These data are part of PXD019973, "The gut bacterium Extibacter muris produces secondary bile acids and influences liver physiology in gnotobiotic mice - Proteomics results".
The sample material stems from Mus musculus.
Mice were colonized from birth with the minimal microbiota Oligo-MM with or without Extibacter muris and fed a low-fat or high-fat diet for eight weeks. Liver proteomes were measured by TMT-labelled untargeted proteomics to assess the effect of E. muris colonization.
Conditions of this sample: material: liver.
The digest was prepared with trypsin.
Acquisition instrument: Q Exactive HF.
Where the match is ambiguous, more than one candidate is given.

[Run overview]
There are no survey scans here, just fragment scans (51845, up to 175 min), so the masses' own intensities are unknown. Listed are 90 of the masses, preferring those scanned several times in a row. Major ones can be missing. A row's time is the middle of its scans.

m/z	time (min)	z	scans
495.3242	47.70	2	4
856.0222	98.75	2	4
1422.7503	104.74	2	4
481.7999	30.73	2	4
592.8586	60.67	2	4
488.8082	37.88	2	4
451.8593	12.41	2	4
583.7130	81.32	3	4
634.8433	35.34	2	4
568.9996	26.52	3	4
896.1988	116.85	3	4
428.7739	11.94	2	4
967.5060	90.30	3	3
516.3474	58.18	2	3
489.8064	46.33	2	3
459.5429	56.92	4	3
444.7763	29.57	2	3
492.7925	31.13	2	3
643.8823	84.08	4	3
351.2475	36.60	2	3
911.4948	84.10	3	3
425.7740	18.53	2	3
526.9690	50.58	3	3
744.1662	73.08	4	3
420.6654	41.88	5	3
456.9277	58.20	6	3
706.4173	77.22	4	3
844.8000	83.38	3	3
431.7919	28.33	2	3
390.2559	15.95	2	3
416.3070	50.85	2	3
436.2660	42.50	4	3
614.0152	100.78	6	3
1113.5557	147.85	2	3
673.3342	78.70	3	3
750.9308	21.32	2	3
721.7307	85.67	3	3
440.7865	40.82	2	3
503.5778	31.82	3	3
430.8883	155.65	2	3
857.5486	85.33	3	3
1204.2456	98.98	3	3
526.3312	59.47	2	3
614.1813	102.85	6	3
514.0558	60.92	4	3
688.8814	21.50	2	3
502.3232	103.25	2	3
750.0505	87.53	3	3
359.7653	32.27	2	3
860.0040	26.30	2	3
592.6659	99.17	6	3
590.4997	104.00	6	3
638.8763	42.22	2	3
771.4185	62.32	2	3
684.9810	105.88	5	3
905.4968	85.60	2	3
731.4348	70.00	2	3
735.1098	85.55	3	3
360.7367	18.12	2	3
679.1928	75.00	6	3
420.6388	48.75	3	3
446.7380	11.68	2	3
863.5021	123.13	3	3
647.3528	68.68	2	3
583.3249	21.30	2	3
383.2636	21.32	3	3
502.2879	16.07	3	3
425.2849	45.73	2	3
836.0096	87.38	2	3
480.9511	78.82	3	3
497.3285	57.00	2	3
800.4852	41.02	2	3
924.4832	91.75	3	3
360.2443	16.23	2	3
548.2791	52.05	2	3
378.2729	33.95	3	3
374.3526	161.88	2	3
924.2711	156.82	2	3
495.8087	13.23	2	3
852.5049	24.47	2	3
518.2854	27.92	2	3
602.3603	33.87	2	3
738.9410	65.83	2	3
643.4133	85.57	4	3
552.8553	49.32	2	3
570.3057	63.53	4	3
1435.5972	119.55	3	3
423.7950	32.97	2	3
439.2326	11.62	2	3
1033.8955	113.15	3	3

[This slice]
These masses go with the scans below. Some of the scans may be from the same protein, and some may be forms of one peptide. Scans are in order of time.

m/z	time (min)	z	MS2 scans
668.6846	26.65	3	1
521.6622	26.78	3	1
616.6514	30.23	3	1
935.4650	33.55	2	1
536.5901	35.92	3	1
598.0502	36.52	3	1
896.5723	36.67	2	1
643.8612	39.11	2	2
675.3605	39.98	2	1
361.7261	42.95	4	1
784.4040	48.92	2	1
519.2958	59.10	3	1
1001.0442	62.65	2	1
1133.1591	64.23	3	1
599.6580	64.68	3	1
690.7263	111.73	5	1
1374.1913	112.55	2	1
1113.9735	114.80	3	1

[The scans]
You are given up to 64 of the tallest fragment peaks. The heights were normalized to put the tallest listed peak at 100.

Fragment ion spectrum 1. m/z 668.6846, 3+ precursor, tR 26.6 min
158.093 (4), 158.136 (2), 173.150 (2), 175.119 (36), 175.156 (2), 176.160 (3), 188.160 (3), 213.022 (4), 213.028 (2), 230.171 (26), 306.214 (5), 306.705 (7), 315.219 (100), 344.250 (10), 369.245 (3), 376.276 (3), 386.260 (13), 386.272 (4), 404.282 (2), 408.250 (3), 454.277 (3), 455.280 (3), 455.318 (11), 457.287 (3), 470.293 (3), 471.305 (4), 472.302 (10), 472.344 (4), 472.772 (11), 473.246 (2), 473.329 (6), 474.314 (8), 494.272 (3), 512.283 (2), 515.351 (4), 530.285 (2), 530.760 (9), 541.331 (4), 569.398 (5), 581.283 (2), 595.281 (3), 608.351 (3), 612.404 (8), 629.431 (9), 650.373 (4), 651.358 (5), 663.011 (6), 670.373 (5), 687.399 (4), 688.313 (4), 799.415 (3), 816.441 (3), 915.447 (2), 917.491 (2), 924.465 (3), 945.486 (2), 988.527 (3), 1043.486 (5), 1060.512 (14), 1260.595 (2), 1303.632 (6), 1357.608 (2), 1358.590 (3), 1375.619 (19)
Candidate peptides:
- [TMT6plex]-RTAEEEDEADPK[TMT6plex]R (99%)
Peak annotations: 315.219: y3^2 | 175.119: y1 | 230.171: cleaved tag | 1375.619: b10 | 1060.512: b7 | 472.772: y6^2 | 455.318: internal PK[TMT6plex] | 530.760: b7^2 | 629.431: y3 | 612.404: y3-NH3 | 306.705: y3-NH3^2 | 663.011: p-NH3^3 | 670.373: b4-NH3 | 1043.486: b7-NH3 | 386.272: b1 | 687.399: b4 | 688.313: b10^2 | 515.351: y2-NH3 | 158.093: y1-NH3 | 541.331: b3-NH3 | 470.293: b2-NH3 | 1358.590: b10-NH3 | 408.250: y5^2 | 595.281: b8^2 | 799.415: b5-NH3 | 816.441: b5 | 473.246: b6^2 | 945.486: b6 | 917.491: a6 | 530.285: y7^2 | 1260.595: b9 | 1357.608: b10-H2O

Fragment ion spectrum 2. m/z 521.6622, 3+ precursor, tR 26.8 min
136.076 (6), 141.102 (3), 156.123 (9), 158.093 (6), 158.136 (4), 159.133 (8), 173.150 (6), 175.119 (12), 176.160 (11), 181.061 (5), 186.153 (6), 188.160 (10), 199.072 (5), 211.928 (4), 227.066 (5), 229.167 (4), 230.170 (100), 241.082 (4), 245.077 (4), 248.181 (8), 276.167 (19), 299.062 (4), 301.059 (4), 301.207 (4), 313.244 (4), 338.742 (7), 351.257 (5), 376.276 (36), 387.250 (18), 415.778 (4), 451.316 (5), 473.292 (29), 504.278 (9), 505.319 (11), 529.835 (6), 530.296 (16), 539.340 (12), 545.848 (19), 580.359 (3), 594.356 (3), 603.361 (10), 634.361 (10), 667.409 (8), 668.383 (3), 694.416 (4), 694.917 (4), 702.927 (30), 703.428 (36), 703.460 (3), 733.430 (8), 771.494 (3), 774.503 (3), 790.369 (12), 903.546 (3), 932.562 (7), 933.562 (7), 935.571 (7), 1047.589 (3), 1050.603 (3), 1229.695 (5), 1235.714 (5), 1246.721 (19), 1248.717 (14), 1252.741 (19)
Candidate peptides:
- K[TMT6plex]DK[TMT6plex]VEEK[TMT6plex] (65%)
- [TMT6plex]-KDK[TMT6plex]VEEK[TMT6plex] (25%)
Peak annotations, assuming the first: 230.170: cleaved tag | 376.276: y1 | 473.292: b2 | 545.848: y5^2 | 505.319: y2 | 634.361: y3 | 603.361: y6^2 | 733.430: y4 | 529.835: b5^2 | 415.778: b3^2 | 594.356: b6^2

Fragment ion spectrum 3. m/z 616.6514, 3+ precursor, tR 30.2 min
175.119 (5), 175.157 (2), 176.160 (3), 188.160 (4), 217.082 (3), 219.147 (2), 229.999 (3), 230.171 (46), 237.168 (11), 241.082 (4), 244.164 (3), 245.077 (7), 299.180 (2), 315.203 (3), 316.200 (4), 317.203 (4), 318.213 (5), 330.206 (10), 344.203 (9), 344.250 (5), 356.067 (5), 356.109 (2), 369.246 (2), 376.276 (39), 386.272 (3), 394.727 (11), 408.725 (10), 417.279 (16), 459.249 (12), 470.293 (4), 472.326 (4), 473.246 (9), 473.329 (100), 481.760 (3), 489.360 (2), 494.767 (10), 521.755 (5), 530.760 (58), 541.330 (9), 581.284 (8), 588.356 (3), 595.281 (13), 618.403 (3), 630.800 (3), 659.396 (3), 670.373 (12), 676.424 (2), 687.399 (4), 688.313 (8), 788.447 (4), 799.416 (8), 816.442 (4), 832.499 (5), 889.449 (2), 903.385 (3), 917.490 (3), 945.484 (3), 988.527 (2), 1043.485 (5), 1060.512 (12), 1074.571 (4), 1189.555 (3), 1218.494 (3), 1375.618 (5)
Compared with scan 1, the neutral mass is about 156.10 Da lighter. The peaks in common include that scan's b5, b6, b6^2, b7, b7^2, b8^2, b10 and b10^2. Moved by the same mass, divided by the ion's charge: scan 1's y3 to 473.329 (y2 here), y3^2 to 237.168 (y2^2 here).
Candidate peptides:
- [TMT6plex]-RTAEEEDEADPK[TMT6plex] (99%)
Peak annotations: 473.329: y2 | 530.760: b7^2 | 230.171: cleaved tag | 376.276: y1 | 595.281: b8^2 | 1060.512: b7 | 670.373: b4-NH3 | 237.168: y2^2 | 408.725: b5^2 | 473.246: b6^2 | 541.330: b3-NH3 | 344.203: b4^2 | 688.313: b10^2 | 799.416: b5-NH3 | 581.284: y8^2 | 245.077: internal ED | 1043.485: b7-NH3 | 1375.618: b10 | 521.755: b7-H2O^2 | 470.293: b2-NH3 | 816.442: b5 | 687.399: b4 | 788.447: a5 | 945.484: b6 | 659.396: y4 | 588.356: y3 | 917.490: a6 | 386.272: b1 | 244.164: b2^2 | 630.800: b9^2 | 217.082: internal ED-CO | 1189.555: b8

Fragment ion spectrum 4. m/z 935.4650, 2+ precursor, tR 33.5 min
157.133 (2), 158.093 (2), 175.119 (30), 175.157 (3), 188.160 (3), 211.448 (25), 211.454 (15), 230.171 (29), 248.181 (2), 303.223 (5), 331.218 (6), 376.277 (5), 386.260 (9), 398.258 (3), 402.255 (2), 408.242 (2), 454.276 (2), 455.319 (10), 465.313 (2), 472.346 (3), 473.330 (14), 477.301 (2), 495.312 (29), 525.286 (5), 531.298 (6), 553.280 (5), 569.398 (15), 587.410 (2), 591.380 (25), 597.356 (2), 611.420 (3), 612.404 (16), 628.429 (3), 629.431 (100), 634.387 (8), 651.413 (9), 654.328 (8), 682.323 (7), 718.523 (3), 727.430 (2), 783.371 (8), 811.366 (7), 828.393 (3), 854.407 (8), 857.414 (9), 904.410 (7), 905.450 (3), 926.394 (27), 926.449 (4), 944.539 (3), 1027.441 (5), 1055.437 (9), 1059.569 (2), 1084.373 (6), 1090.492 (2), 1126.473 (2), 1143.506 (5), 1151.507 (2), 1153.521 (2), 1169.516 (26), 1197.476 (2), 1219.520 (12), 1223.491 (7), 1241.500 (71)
Against scan 1, this peptide measures about 134.12 Da lighter. The peaks in common include that scan's y1 and y3. Moved by the same mass: scan 1's b5 to 682.323 (b4 here), b6 to 811.366 (b5 here), b7 to 926.394 (b6 here), b9 to 1126.473 (b8 here), b10 to 1241.500 (b9 here).
Candidate peptides:
- [TMT6plex]-TAEEEDEADPK[TMT6plex]R, carrying a sodium ion in place of a proton (+21.982 Da) at an undetermined site (90%)
Peak annotations: 629.431: y3 | 1241.500: b9 | 175.119: y1 | 230.171: cleaved tag | 926.394: b6 | 612.404: y3-NH3 | 455.319: internal PK[TMT6plex] | 1055.437: b7 | 783.371: a5 | 654.328: a4 | 811.366: b5 | 682.323: b4 | 1223.491: b9-H2O | 331.218: b1 | 531.298: b3 | 303.223: a1 | 1027.441: a7 | 944.539: y6 | 611.420: y3-H2O | 1126.473: b8 | 158.093: y1-NH3 | 1059.569: y7 | 402.255: b2 | 727.430: y4-NH3

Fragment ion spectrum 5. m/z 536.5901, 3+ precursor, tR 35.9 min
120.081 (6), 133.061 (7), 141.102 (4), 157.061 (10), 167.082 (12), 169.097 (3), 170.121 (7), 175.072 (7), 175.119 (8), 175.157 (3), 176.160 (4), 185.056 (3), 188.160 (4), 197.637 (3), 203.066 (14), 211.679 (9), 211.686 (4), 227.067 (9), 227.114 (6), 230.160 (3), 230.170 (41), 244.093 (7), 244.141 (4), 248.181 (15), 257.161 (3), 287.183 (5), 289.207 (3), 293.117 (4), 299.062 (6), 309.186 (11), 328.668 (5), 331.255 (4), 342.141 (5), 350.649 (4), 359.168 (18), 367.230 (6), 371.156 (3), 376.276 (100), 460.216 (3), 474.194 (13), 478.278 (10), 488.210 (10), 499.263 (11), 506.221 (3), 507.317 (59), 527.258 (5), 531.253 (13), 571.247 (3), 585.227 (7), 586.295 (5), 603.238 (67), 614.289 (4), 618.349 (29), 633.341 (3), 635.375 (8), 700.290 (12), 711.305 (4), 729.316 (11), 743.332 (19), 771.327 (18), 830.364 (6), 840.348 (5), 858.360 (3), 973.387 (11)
Candidate peptides:
- [Acetyl]-SDSRDPASDQMK[TMT6plex] (99%)
Peak annotations: 376.276: y1 | 603.238: b5 | 507.317: y2 | 230.170: cleaved tag | 618.349: y3-NH3 | 743.332: a7 | 359.168: internal DSR | 771.327: b7 | 203.066: internal DS | 474.194: internal DSRD | 700.290: b6 | 973.387: b9 | 488.210: b4 | 227.067: b2-H2O | 635.375: y3 | 585.227: b5-H2O | 175.072: internal DS-CO | 244.093: internal DQ | 830.364: a8 | 840.348: b8-H2O | 141.102: internal PA-CO | 293.117: b5-H2O^2 | 350.649: b6^2 | 244.141: internal SR | 169.097: internal PA | 371.156: internal DPAS | 460.216: a4 | 858.360: b8 | 185.056: internal DS-H2O

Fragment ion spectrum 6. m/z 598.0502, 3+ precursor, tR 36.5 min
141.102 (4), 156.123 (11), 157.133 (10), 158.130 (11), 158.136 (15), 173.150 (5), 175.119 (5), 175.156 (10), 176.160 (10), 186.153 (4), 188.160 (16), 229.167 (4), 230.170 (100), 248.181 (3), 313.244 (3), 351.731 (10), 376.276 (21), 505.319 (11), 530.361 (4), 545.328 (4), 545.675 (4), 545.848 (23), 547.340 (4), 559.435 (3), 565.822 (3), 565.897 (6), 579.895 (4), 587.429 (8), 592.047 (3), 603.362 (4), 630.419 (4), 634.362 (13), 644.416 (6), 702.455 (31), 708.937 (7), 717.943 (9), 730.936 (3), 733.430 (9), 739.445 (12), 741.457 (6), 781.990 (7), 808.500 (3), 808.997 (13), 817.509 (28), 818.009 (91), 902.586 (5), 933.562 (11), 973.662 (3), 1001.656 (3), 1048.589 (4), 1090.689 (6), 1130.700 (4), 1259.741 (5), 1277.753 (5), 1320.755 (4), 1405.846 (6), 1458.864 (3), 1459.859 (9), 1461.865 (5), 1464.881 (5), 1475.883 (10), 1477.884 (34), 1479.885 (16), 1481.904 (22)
Candidate peptides:
- [TMT6plex]-K[TMT6plex]DK[TMT6plex]VEEK[TMT6plex] (99%)
Peak annotations: 230.170: cleaved tag | 702.455: b2 | 545.848: y5^2 | 376.276: y1 | 634.362: y3 | 505.319: y2 | 351.731: b2^2 | 733.430: y4 | 587.429: b1 | 708.937: b6^2 | 644.416: b5^2 | 1090.689: y5 | 579.895: b4^2 | 530.361: b3^2 | 603.362: y6^2 | 559.435: a1 | 592.047: p-H2O^3

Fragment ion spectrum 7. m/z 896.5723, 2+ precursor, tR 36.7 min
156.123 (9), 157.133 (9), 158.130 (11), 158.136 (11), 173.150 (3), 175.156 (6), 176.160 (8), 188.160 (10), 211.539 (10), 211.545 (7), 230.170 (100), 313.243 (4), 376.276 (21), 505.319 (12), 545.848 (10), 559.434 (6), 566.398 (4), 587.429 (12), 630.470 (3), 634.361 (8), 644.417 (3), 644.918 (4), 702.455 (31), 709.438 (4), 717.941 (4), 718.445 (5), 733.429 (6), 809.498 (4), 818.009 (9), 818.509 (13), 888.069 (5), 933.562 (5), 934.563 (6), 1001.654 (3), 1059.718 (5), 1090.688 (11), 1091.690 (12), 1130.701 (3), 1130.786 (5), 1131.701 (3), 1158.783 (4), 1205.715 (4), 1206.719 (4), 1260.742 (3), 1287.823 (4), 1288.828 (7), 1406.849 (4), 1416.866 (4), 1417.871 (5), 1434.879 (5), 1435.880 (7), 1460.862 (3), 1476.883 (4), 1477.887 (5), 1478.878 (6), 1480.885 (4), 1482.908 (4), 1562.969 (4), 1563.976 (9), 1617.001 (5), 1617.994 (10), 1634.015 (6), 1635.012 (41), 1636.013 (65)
Same neutral mass as scan 6, at another charge and at about the same time. Recurring here: scan 6's b2, b5^2, y1, y2, y3, y4, y5 and y5^2.
Candidate peptides:
- [TMT6plex]-K[TMT6plex]DK[TMT6plex]VEEK[TMT6plex] (99%)
Peak annotations: 230.170: cleaved tag | 702.455: b2 | 376.276: y1 | 1091.690: y5 M+1 | 505.319: y2 | 587.429: b1 | 1090.688: y5 | 545.848: y5^2 | 634.361: y3 | 733.429: y4 | 559.434: a1 | 1059.718: b3 | 1130.786: a4 | 1417.871: b6 M+1 | 1206.719: y6 M+1 | 1158.783: b4 | 1416.866: b6 | 644.918: b5^2 M+1 | 1287.823: b5 | 1205.715: y6 | 644.417: b5^2

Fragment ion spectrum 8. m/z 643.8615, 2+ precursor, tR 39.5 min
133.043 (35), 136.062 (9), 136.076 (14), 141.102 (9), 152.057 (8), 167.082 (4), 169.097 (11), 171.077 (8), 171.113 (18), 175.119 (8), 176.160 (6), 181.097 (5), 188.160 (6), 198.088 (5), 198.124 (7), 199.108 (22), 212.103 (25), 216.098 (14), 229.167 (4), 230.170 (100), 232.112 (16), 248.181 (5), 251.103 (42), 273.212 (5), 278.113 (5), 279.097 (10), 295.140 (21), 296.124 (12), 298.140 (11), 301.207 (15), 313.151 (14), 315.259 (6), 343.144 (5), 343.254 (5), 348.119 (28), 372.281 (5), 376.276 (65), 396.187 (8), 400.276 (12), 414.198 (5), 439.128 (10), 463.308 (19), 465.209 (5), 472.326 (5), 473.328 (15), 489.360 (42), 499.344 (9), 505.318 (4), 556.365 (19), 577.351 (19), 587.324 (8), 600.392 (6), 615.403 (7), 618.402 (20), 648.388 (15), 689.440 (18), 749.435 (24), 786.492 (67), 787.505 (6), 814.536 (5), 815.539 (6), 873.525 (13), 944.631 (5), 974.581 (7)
Candidate peptides:
- TPNTSPAELK[TMT6plex] (99%)
Peak annotations: 230.170: cleaved tag | 786.492: y5 | 376.276: y1 | 489.360: y2 | 199.108: b2 | 295.140: b3-H2O | 618.402: y3 | 171.113: a2 | 689.440: y4 | 313.151: b3 | 873.525: y6 | 296.124: b3-NH3 | 298.140: internal PAE | 396.187: b4-H2O | 974.581: y7 | 600.392: y3-H2O | 414.198: b4 | 181.097: b2-H2O

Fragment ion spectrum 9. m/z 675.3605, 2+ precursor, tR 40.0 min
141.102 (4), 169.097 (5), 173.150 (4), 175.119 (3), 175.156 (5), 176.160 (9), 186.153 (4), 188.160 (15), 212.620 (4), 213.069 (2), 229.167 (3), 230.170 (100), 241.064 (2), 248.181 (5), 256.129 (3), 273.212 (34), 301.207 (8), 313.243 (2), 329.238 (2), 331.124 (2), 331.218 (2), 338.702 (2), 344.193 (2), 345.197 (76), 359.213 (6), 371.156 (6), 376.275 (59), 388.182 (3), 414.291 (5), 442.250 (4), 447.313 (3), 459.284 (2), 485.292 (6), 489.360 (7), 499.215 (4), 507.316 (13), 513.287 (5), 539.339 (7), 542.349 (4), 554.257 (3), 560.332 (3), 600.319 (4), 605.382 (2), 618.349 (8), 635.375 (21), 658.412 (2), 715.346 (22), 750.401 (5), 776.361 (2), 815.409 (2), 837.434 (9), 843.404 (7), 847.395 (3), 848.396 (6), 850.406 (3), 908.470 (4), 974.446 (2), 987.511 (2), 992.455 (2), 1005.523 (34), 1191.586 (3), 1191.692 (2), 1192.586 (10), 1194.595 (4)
Against scan 5, this peptide measures about 258.04 Da lighter. The peaks in common include that scan's y1, y2 and y3. Shifted by that mass: that scan's b5 to 345.197 (b1 here), b6 to 442.250 (b2 here), b7 to 513.287 (b3 here), b8 to 600.319 (b4 here), b9 to 715.346 (b5 here).
Candidate peptides:
- [TMT6plex]-DPASDQMK[TMT6plex] (99%)
Peak annotations: 230.170: cleaved tag | 345.197: b1 | 376.275: y1 | 1005.523: y7 | 715.346: b5 | 635.375: y3 | 507.316: y2 | 837.434: y5 | 618.349: y3-NH3 | 843.404: b6 | 371.156: internal PASD | 485.292: a3 | 513.287: b3 | 169.097: internal PA | 750.401: y4 | 141.102: internal PA-CO | 442.250: b2 | 908.470: y6 | 600.319: b4 | 499.215: internal PASDQ | 256.129: internal PAS | 815.409: a6 | 987.511: y7-H2O | 974.446: b7 | 331.124: internal SDQ

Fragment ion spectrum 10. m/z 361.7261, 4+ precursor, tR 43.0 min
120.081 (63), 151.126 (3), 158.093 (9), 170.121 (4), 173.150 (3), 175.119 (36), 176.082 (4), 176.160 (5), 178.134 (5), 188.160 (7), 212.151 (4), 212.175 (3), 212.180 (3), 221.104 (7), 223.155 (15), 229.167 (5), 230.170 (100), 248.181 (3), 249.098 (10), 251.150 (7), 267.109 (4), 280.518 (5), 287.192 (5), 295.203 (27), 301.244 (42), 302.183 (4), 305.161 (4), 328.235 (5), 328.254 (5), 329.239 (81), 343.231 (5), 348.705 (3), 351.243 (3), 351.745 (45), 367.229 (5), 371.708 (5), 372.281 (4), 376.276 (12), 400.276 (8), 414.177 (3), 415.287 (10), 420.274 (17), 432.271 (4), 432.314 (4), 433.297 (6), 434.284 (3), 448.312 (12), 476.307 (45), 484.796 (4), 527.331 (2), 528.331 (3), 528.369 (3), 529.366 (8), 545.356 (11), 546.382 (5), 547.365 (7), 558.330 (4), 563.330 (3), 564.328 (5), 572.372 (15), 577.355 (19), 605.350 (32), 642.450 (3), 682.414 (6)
Candidate peptides:
- [TMT6plex]-VFEHIGK[TMT6plex]R (99%)
Peak annotations: 230.170: cleaved tag | 329.239: b1 | 120.081: Imm-F | 476.307: b2 | 351.745: y4^2 | 301.244: a1 | 175.119: y1 | 605.350: b3 | 295.203: y3^2 | 577.355: a3 | 420.274: y5^2 | 572.372: y3-NH3 | 223.155: internal HI-CO | 448.312: a2 | 415.287: internal GK[TMT6plex] | 249.098: internal EH-H2O | 158.093: y1-NH3 | 251.150: internal HI | 343.231: y4-NH3^2 | 280.518: y5^3 | 371.708: b4^2 | 267.109: internal EH | 558.330: y7^2 | 484.796: y6^2 | 414.177: internal FEH | 528.369: internal IGK[TMT6plex]

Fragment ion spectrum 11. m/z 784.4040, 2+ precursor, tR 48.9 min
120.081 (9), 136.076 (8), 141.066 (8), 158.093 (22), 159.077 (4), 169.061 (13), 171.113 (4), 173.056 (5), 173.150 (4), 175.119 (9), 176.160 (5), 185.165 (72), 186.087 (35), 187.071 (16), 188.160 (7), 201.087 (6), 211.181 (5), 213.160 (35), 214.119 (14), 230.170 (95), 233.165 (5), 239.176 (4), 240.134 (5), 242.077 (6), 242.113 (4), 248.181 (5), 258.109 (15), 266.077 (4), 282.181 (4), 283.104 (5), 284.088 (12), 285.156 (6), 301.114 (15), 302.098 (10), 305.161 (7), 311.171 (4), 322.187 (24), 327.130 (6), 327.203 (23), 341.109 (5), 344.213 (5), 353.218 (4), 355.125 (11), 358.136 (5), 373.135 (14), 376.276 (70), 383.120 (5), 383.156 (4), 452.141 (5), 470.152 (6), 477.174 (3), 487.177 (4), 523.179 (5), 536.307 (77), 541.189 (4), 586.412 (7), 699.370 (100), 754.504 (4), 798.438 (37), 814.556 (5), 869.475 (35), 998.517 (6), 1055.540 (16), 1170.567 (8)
Candidate peptides:
- LVNADGEAVYC[Carbamidomethyl]K[TMT6plex] (99%)
Peak annotations: 699.370: y3 | 230.170: cleaved tag | 536.307: y2 | 185.165: a2 | 376.276: y1 | 798.438: y4 | 869.475: y5 | 186.087: internal NA | 213.160: b2 | 327.203: b3 | 158.093: internal NA-CO | 1055.540: y7 | 187.071: internal AD | 258.109: internal GEA | 301.114: internal NAD | 373.135: internal ADGE | 214.119: internal VN | 284.088: internal DGE-H2O | 302.098: internal DGE | 136.076: Imm-Y | 1170.567: y8 | 201.087: internal EA | 285.156: internal VNA | 998.517: y6 | 173.056: internal DG | 358.136: internal NADG | 171.113: internal AV | 159.077: internal AD-CO

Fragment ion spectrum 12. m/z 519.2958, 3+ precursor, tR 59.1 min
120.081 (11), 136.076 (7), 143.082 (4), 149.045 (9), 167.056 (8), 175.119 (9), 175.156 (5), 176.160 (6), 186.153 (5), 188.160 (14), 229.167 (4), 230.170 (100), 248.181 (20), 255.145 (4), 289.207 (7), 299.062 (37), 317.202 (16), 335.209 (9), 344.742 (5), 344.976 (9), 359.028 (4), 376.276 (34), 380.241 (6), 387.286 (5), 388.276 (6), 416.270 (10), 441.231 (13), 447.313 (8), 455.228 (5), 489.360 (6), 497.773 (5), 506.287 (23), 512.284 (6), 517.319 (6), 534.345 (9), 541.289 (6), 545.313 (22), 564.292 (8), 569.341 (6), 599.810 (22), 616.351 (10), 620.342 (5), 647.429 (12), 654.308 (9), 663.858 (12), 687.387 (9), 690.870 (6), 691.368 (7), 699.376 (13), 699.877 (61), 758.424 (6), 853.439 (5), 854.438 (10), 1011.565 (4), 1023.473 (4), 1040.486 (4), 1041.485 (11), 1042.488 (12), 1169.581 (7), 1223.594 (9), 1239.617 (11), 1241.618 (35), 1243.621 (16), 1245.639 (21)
Candidate peptides:
- [TMT6plex]-SVEAAAELSAK[TMT6plex] with a sodium ion in place of a proton (+21.982 Da) (unlocalised) (90%)
Peak annotations: 230.170: cleaved tag | 376.276: y1 | 506.287: y8^2 | 545.313: b3 | 317.202: b1 | 647.429: y4 | 416.270: b2 | 616.351: b4 | 534.345: y3 | 687.387: b5 | 447.313: y2 | 289.207: a1 | 758.424: b6 | 388.276: a2 | 517.319: a3 | 497.773: y8-NH3^2 | 620.342: y10^2 | 1011.565: y8

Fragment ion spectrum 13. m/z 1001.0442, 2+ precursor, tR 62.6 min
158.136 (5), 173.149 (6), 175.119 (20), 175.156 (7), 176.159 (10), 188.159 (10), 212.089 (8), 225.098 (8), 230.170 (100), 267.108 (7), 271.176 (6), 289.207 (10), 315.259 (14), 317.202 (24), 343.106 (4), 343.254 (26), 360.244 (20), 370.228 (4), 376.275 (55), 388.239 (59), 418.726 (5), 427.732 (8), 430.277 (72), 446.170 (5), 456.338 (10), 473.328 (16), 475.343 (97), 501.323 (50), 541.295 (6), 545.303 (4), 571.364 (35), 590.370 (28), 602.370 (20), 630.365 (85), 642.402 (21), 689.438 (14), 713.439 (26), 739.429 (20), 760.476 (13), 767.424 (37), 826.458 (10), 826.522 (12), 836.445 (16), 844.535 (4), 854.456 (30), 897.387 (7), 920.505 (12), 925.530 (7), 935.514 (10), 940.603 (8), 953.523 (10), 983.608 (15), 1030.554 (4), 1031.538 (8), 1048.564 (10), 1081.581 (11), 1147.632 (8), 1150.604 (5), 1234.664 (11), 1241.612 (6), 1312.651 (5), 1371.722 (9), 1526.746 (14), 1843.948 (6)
Candidate peptides:
- [TMT6plex]-SALEHSVQC[Carbamidomethyl]AVDVK[TMT6plex] (99%)
Peak annotations: 230.170: cleaved tag | 475.343: y2 | 630.365: b4 | 388.239: b2 | 376.275: y1 | 501.323: b3 | 767.424: b5 | 854.456: b6 | 590.370: y3 | 317.202: b1 | 739.429: a5 | 602.370: a4 | 360.244: a2 | 473.328: a3 | 836.445: b6-H2O | 689.438: y4 | 1526.746: b12 | 760.476: y5 | 920.505: y6 | 1081.581: b8 | 1234.664: y9 | 953.523: b7 | 289.207: a1 | 1048.564: y7 | 935.514: b7-H2O | 826.458: a6 | 1371.722: y10 | 1031.538: y7-NH3 | 1147.632: y8 | 225.098: internal HS | 267.108: internal EH | 925.530: a7 | 1241.612: b9 | 541.295: b8^2 | 446.170: internal C[Carbamidomethyl]AVD | 1312.651: b10 | 370.228: b2-H2O | 1030.554: y7-H2O

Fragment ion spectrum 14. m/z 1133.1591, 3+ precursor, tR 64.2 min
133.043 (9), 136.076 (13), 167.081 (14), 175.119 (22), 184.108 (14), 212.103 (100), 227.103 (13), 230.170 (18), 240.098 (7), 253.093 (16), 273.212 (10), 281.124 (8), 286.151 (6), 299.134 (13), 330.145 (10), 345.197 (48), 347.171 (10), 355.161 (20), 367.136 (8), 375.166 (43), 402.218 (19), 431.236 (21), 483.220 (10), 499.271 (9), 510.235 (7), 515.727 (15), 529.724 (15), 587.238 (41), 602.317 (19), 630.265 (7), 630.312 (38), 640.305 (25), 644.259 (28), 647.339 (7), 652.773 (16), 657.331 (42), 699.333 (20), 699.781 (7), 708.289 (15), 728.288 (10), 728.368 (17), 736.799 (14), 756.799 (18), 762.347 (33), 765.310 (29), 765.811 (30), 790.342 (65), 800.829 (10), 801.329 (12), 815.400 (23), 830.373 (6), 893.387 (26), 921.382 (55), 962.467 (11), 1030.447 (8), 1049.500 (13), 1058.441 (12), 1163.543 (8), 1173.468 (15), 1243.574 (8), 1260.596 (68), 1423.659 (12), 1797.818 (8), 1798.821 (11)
Candidate peptides:
- [TMT6plex]-DGPMC[Carbamidomethyl]MHDNQGGAPNYYPNSFSAPEQQR (99%)
Peak annotations: 212.103: internal PN | 1260.596: y11 | 790.342: b5 | 921.382: b6 | 345.197: b1 | 375.166: internal PNY | 657.331: y5 | 587.238: b8^2 | 630.312: b4 | 762.347: a5 | 765.811: b12^2 M+1 | 765.310: b12^2 | 644.259: b9^2 | 893.387: a6 | 640.305: y5-NH3 | 815.400: y7 | 175.119: y1 | 431.236: y3 | 355.161: internal PEQ | 402.218: b2 | 602.317: a4 | 230.170: cleaved tag | 756.799: b12-NH3^2 | 728.368: y6 | 253.093: internal HD | 1173.468: b8 | 708.289: b10^2 | 529.724: b7^2 | 736.799: b11^2 | 184.108: internal PN-CO | 1049.500: y9 | 136.076: Imm-Y | 299.134: internal PNS | 227.103: internal PE | 801.329: b13^2 M+1 | 1423.659: y12 | 1058.441: b7 | 962.467: y8 | 1798.821: y15 M+1 | 800.829: b13^2 | 728.288: b11-NH3^2 | 483.220: internal PEQQ | 499.271: b3 | 133.043: Imm-C(cam) | 281.124: internal PNS-H2O | 1243.574: y11-NH3 | 1797.818: y15 | 1163.543: y10 | 367.136: internal HDN | 1030.447: a7 | 699.781: b10-NH3^2 | 286.151: y2-NH3

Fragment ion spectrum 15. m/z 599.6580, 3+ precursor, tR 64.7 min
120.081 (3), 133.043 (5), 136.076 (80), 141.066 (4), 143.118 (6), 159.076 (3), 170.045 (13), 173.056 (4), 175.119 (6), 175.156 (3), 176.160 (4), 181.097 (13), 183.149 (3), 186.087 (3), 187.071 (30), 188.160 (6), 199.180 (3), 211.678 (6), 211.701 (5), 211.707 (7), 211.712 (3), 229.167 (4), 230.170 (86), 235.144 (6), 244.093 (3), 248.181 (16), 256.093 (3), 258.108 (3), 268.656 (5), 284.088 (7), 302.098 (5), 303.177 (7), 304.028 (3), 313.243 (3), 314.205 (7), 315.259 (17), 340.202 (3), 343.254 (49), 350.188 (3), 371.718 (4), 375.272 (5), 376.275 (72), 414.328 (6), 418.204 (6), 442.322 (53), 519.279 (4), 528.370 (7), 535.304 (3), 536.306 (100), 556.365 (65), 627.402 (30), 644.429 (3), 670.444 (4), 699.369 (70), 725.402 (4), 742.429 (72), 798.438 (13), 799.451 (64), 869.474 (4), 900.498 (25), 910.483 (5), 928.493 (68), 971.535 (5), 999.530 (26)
Against scan 11, this peptide measures about 229.16 Da heavier. The peaks in common include scan 11's y1, y2, y3, y4 and y5. Shifted by that mass: that scan's b2 to 442.322, b3 to 556.365.
Candidate peptides:
- [TMT6plex]-LVNADGEAVYC[Carbamidomethyl]K[TMT6plex] (99%)
Peak annotations: 536.306: y2 | 230.170: cleaved tag | 136.076: Imm-Y | 376.275: y1 | 742.429: b5 | 699.369: y3 | 928.493: b7 | 556.365: b3 | 799.451: b6 | 442.322: b2 | 343.254: b1 | 627.402: b4 | 187.071: internal AD | 999.530: b8 | 900.498: a7 | 315.259: a1 | 798.438: y4 | 528.370: a3 | 284.088: internal DGE-H2O | 414.328: a2 | 268.656: y2^2 | 910.483: b7-H2O | 971.535: a8 | 133.043: Imm-C(cam) | 302.098: internal DGE | 173.056: internal DG | 869.474: y5 | 519.279: y2-NH3 | 725.402: b5-NH3 | 244.093: internal ADG | 159.076: internal AD-CO | 186.087: internal NA | 258.108: internal GEA | 350.188: y3^2

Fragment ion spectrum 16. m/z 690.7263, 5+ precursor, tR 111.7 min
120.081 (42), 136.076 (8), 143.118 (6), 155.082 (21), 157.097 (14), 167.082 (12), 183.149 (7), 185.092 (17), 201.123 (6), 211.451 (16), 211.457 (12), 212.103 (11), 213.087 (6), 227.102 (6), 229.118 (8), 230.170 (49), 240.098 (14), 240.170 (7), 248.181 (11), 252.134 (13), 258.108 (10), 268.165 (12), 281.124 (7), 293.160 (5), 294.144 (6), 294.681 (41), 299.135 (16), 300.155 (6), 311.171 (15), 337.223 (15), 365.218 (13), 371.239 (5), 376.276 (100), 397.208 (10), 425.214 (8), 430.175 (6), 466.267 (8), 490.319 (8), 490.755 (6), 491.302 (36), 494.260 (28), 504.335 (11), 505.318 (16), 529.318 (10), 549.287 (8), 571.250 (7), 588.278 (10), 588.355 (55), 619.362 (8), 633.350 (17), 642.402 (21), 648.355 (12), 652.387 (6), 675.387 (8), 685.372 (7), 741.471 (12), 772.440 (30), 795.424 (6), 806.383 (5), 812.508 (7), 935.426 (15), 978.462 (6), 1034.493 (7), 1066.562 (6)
Candidate peptides:
- NPVNYFAEVEQMAFDPSNMPPGIEPSPDK[TMT6plex] (90%)
Peak annotations: 376.276: y1 | 588.355: y3 | 230.170: cleaved tag | 120.081: Imm-F | 294.681: y3^2 | 491.302: y2 | 772.440: y5 | 494.260: internal PPGIE | 155.082: internal PG | 185.092: internal PS | 633.350: y10^2 | 299.135: internal PSN | 935.426: b8 | 311.171: b3 | 240.098: internal EQ-H2O | 157.097: internal PS-CO | 252.134: internal PPG | 365.218: internal PPGI | 268.165: internal PGI | 167.082: internal PS-H2O | 212.103: b2 | 397.208: internal PGIE | 258.108: internal EQ | 588.278: b5 | 675.387: y4 | 425.214: b4 | 136.076: Imm-Y | 229.118: internal EV | 1034.493: b9 | 281.124: internal PSN-H2O | 571.250: b5-NH3 | 294.144: b3-NH3 | 227.102: internal EP | 213.087: internal DP | 201.123: internal EV-CO | 430.175: internal PSNM | 300.155: internal AEV | 293.160: b3-H2O | 806.383: b7

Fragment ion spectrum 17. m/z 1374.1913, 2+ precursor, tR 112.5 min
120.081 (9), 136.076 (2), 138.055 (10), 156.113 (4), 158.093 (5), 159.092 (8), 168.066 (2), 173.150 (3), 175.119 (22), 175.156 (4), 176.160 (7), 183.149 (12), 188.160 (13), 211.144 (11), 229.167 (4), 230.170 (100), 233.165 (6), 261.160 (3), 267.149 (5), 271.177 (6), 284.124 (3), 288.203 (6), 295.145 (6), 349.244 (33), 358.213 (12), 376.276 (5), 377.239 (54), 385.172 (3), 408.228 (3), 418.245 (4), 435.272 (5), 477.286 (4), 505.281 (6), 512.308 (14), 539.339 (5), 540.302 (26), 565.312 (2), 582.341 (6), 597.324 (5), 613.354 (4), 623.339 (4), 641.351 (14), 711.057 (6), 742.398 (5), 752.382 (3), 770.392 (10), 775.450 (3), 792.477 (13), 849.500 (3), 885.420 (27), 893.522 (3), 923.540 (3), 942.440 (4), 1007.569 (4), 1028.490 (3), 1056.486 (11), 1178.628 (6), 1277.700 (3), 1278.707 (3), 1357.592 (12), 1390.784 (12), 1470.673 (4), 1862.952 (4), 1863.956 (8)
Candidate peptides:
- [TMT6plex]-FYTEDGNWDLVGNNTPIFFIR (99%)
Peak annotations: 230.170: cleaved tag | 377.239: b1 | 349.244: a1 | 885.420: b5 | 540.302: b2 | 175.119: y1 | 512.308: a2 | 641.351: b3 | 792.477: y6 | 183.149: internal PI-CO | 358.213: internal PIF | 1357.592: b9 | 1390.784: y12 | 211.144: internal PI | 1056.486: b7 | 770.392: b4 | 120.081: Imm-F | 1863.956: y16 M+1 | 159.092: Imm-W | 271.177: y2-NH3 | 505.281: internal PIFF | 582.341: y4 | 1178.628: y10 | 288.203: y2 | 233.165: internal IF-CO | 295.145: internal FF | 267.149: internal FF-CO | 435.272: y3 | 158.093: y1-NH3 | 742.398: a4 | 1862.952: y16 | 942.440: b6 | 613.354: a3 | 623.339: b3-H2O | 1470.673: b10 | 1007.569: y8 | 418.245: y3-NH3 | 1278.707: y11 M+1 | 1277.700: y11 | 408.228: internal IFF | 752.382: b4-H2O | 261.160: internal IF | 893.522: y7 | 1028.490: a7 | 775.450: y6-NH3 | 565.312: y4-NH3 | 136.076: Imm-Y

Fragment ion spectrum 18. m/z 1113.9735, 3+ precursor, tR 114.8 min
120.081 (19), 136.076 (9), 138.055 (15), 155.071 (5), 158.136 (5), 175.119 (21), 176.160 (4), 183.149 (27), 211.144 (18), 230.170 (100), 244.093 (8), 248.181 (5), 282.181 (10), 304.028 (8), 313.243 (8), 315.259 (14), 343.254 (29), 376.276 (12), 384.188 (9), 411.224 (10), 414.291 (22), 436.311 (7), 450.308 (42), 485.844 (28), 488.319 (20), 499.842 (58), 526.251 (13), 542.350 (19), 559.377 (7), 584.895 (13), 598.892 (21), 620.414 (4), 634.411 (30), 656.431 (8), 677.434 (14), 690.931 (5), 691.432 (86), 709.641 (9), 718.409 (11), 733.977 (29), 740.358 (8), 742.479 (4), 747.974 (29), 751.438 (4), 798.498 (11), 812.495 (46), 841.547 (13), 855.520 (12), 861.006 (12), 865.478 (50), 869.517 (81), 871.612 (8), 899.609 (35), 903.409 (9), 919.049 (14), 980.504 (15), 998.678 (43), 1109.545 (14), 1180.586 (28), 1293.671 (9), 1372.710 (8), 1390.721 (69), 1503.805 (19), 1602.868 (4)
Candidate peptides:
- [TMT6plex]-LAQK[TMT6plex]VPTANLENVLPLAEDFTEILSR (99%)
Peak annotations: 230.170: cleaved tag | 691.432: b9^2 | 869.517: b12^2 | 1390.721: y12 | 499.842: b5^2 | 865.478: y7 | 812.495: b11^2 | 998.678: b5 | 450.308: b4^2 | 899.609: b4 | 634.411: b8^2 | 343.254: b1 | 747.974: b10^2 | 1180.586: y10 | 183.149: internal LP-CO | 414.291: b2 | 175.119: y1 | 598.892: b7^2 | 488.319: y4 | 120.081: Imm-F | 1503.805: y13 | 542.350: b3 | 211.144: internal LP | 980.504: y8 | 919.049: b13^2 | 315.259: a1 | 1109.545: y9 | 526.251: internal PLAED | 861.006: b12-NH3^2 | 718.409: y6 | 282.181: internal PLA | 411.224: internal PLAE | 384.188: internal PTAN | 1293.671: y11 | 244.093: internal EN | 871.612: a4 | 1372.710: y12-H2O | 656.431: internal AQK[TMT6plex]V | 1602.868: y14

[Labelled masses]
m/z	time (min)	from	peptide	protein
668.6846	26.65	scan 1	[TMT6plex]-RTAEEEDEADPK[TMT6plex]R	Ptms
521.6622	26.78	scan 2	K[TMT6plex]DK[TMT6plex]VEEK[TMT6plex] (site uncertain)	Ptms
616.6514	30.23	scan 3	[TMT6plex]-RTAEEEDEADPK[TMT6plex]	Ptms
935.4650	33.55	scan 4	[TMT6plex]-TAEEEDEADPK[TMT6plex]R with a sodium ion in place of a proton (+21.982 Da); the site is not settled	Ptms
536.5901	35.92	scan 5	[Acetyl]-SDSRDPASDQMK[TMT6plex]	Cat
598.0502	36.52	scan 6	[TMT6plex]-K[TMT6plex]DK[TMT6plex]VEEK[TMT6plex]	Ptms
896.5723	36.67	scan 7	[TMT6plex]-K[TMT6plex]DK[TMT6plex]VEEK[TMT6plex]	Ptms
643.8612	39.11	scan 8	TPNTSPAELK[TMT6plex]	Gc
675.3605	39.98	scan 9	[TMT6plex]-DPASDQMK[TMT6plex]	Cat
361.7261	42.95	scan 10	[TMT6plex]-VFEHIGK[TMT6plex]R	Cat
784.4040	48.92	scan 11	LVNADGEAVYC[Carbamidomethyl]K[TMT6plex]	Cat
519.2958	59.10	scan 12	[TMT6plex]-SVEAAAELSAK[TMT6plex], carrying a sodium ion in place of a proton (+21.982 Da) at an undetermined site	Ptms
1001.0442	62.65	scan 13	[TMT6plex]-SALEHSVQC[Carbamidomethyl]AVDVK[TMT6plex]	Cat
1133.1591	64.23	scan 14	[TMT6plex]-DGPMC[Carbamidomethyl]MHDNQGGAPNYYPNSFSAPEQQR	Cat
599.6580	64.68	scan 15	[TMT6plex]-LVNADGEAVYC[Carbamidomethyl]K[TMT6plex]	Cat
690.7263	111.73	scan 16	NPVNYFAEVEQMAFDPSNMPPGIEPSPDK[TMT6plex]	Cat
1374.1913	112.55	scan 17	[TMT6plex]-FYTEDGNWDLVGNNTPIFFIR	Cat
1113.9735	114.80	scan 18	[TMT6plex]-LAQK[TMT6plex]VPTANLENVLPLAEDFTEILSR	Gc

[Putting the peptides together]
- Scans 1, 2, 3, 4, 6, 7 and 12: 5 peptides of Ptms protein (Ptms, Q66JR8). These scans cover residues 114-124, 130-136 and 190-202 of its 211 residues.
- Scans 5, 9, 10, 11, 13, 14, 15, 16 and 17: 8 peptides of Catalase (Cat, P24270). These scans cover residues 2-13, 99-106, 136-156, 222-233, 321-349 and 389-430 of its 527 residues.
- Scans 8 and 18: 2 peptides of Vitamin D-binding protein (Gc, P21614). These scans cover residues 239-264 and 430-439 of its 476 residues.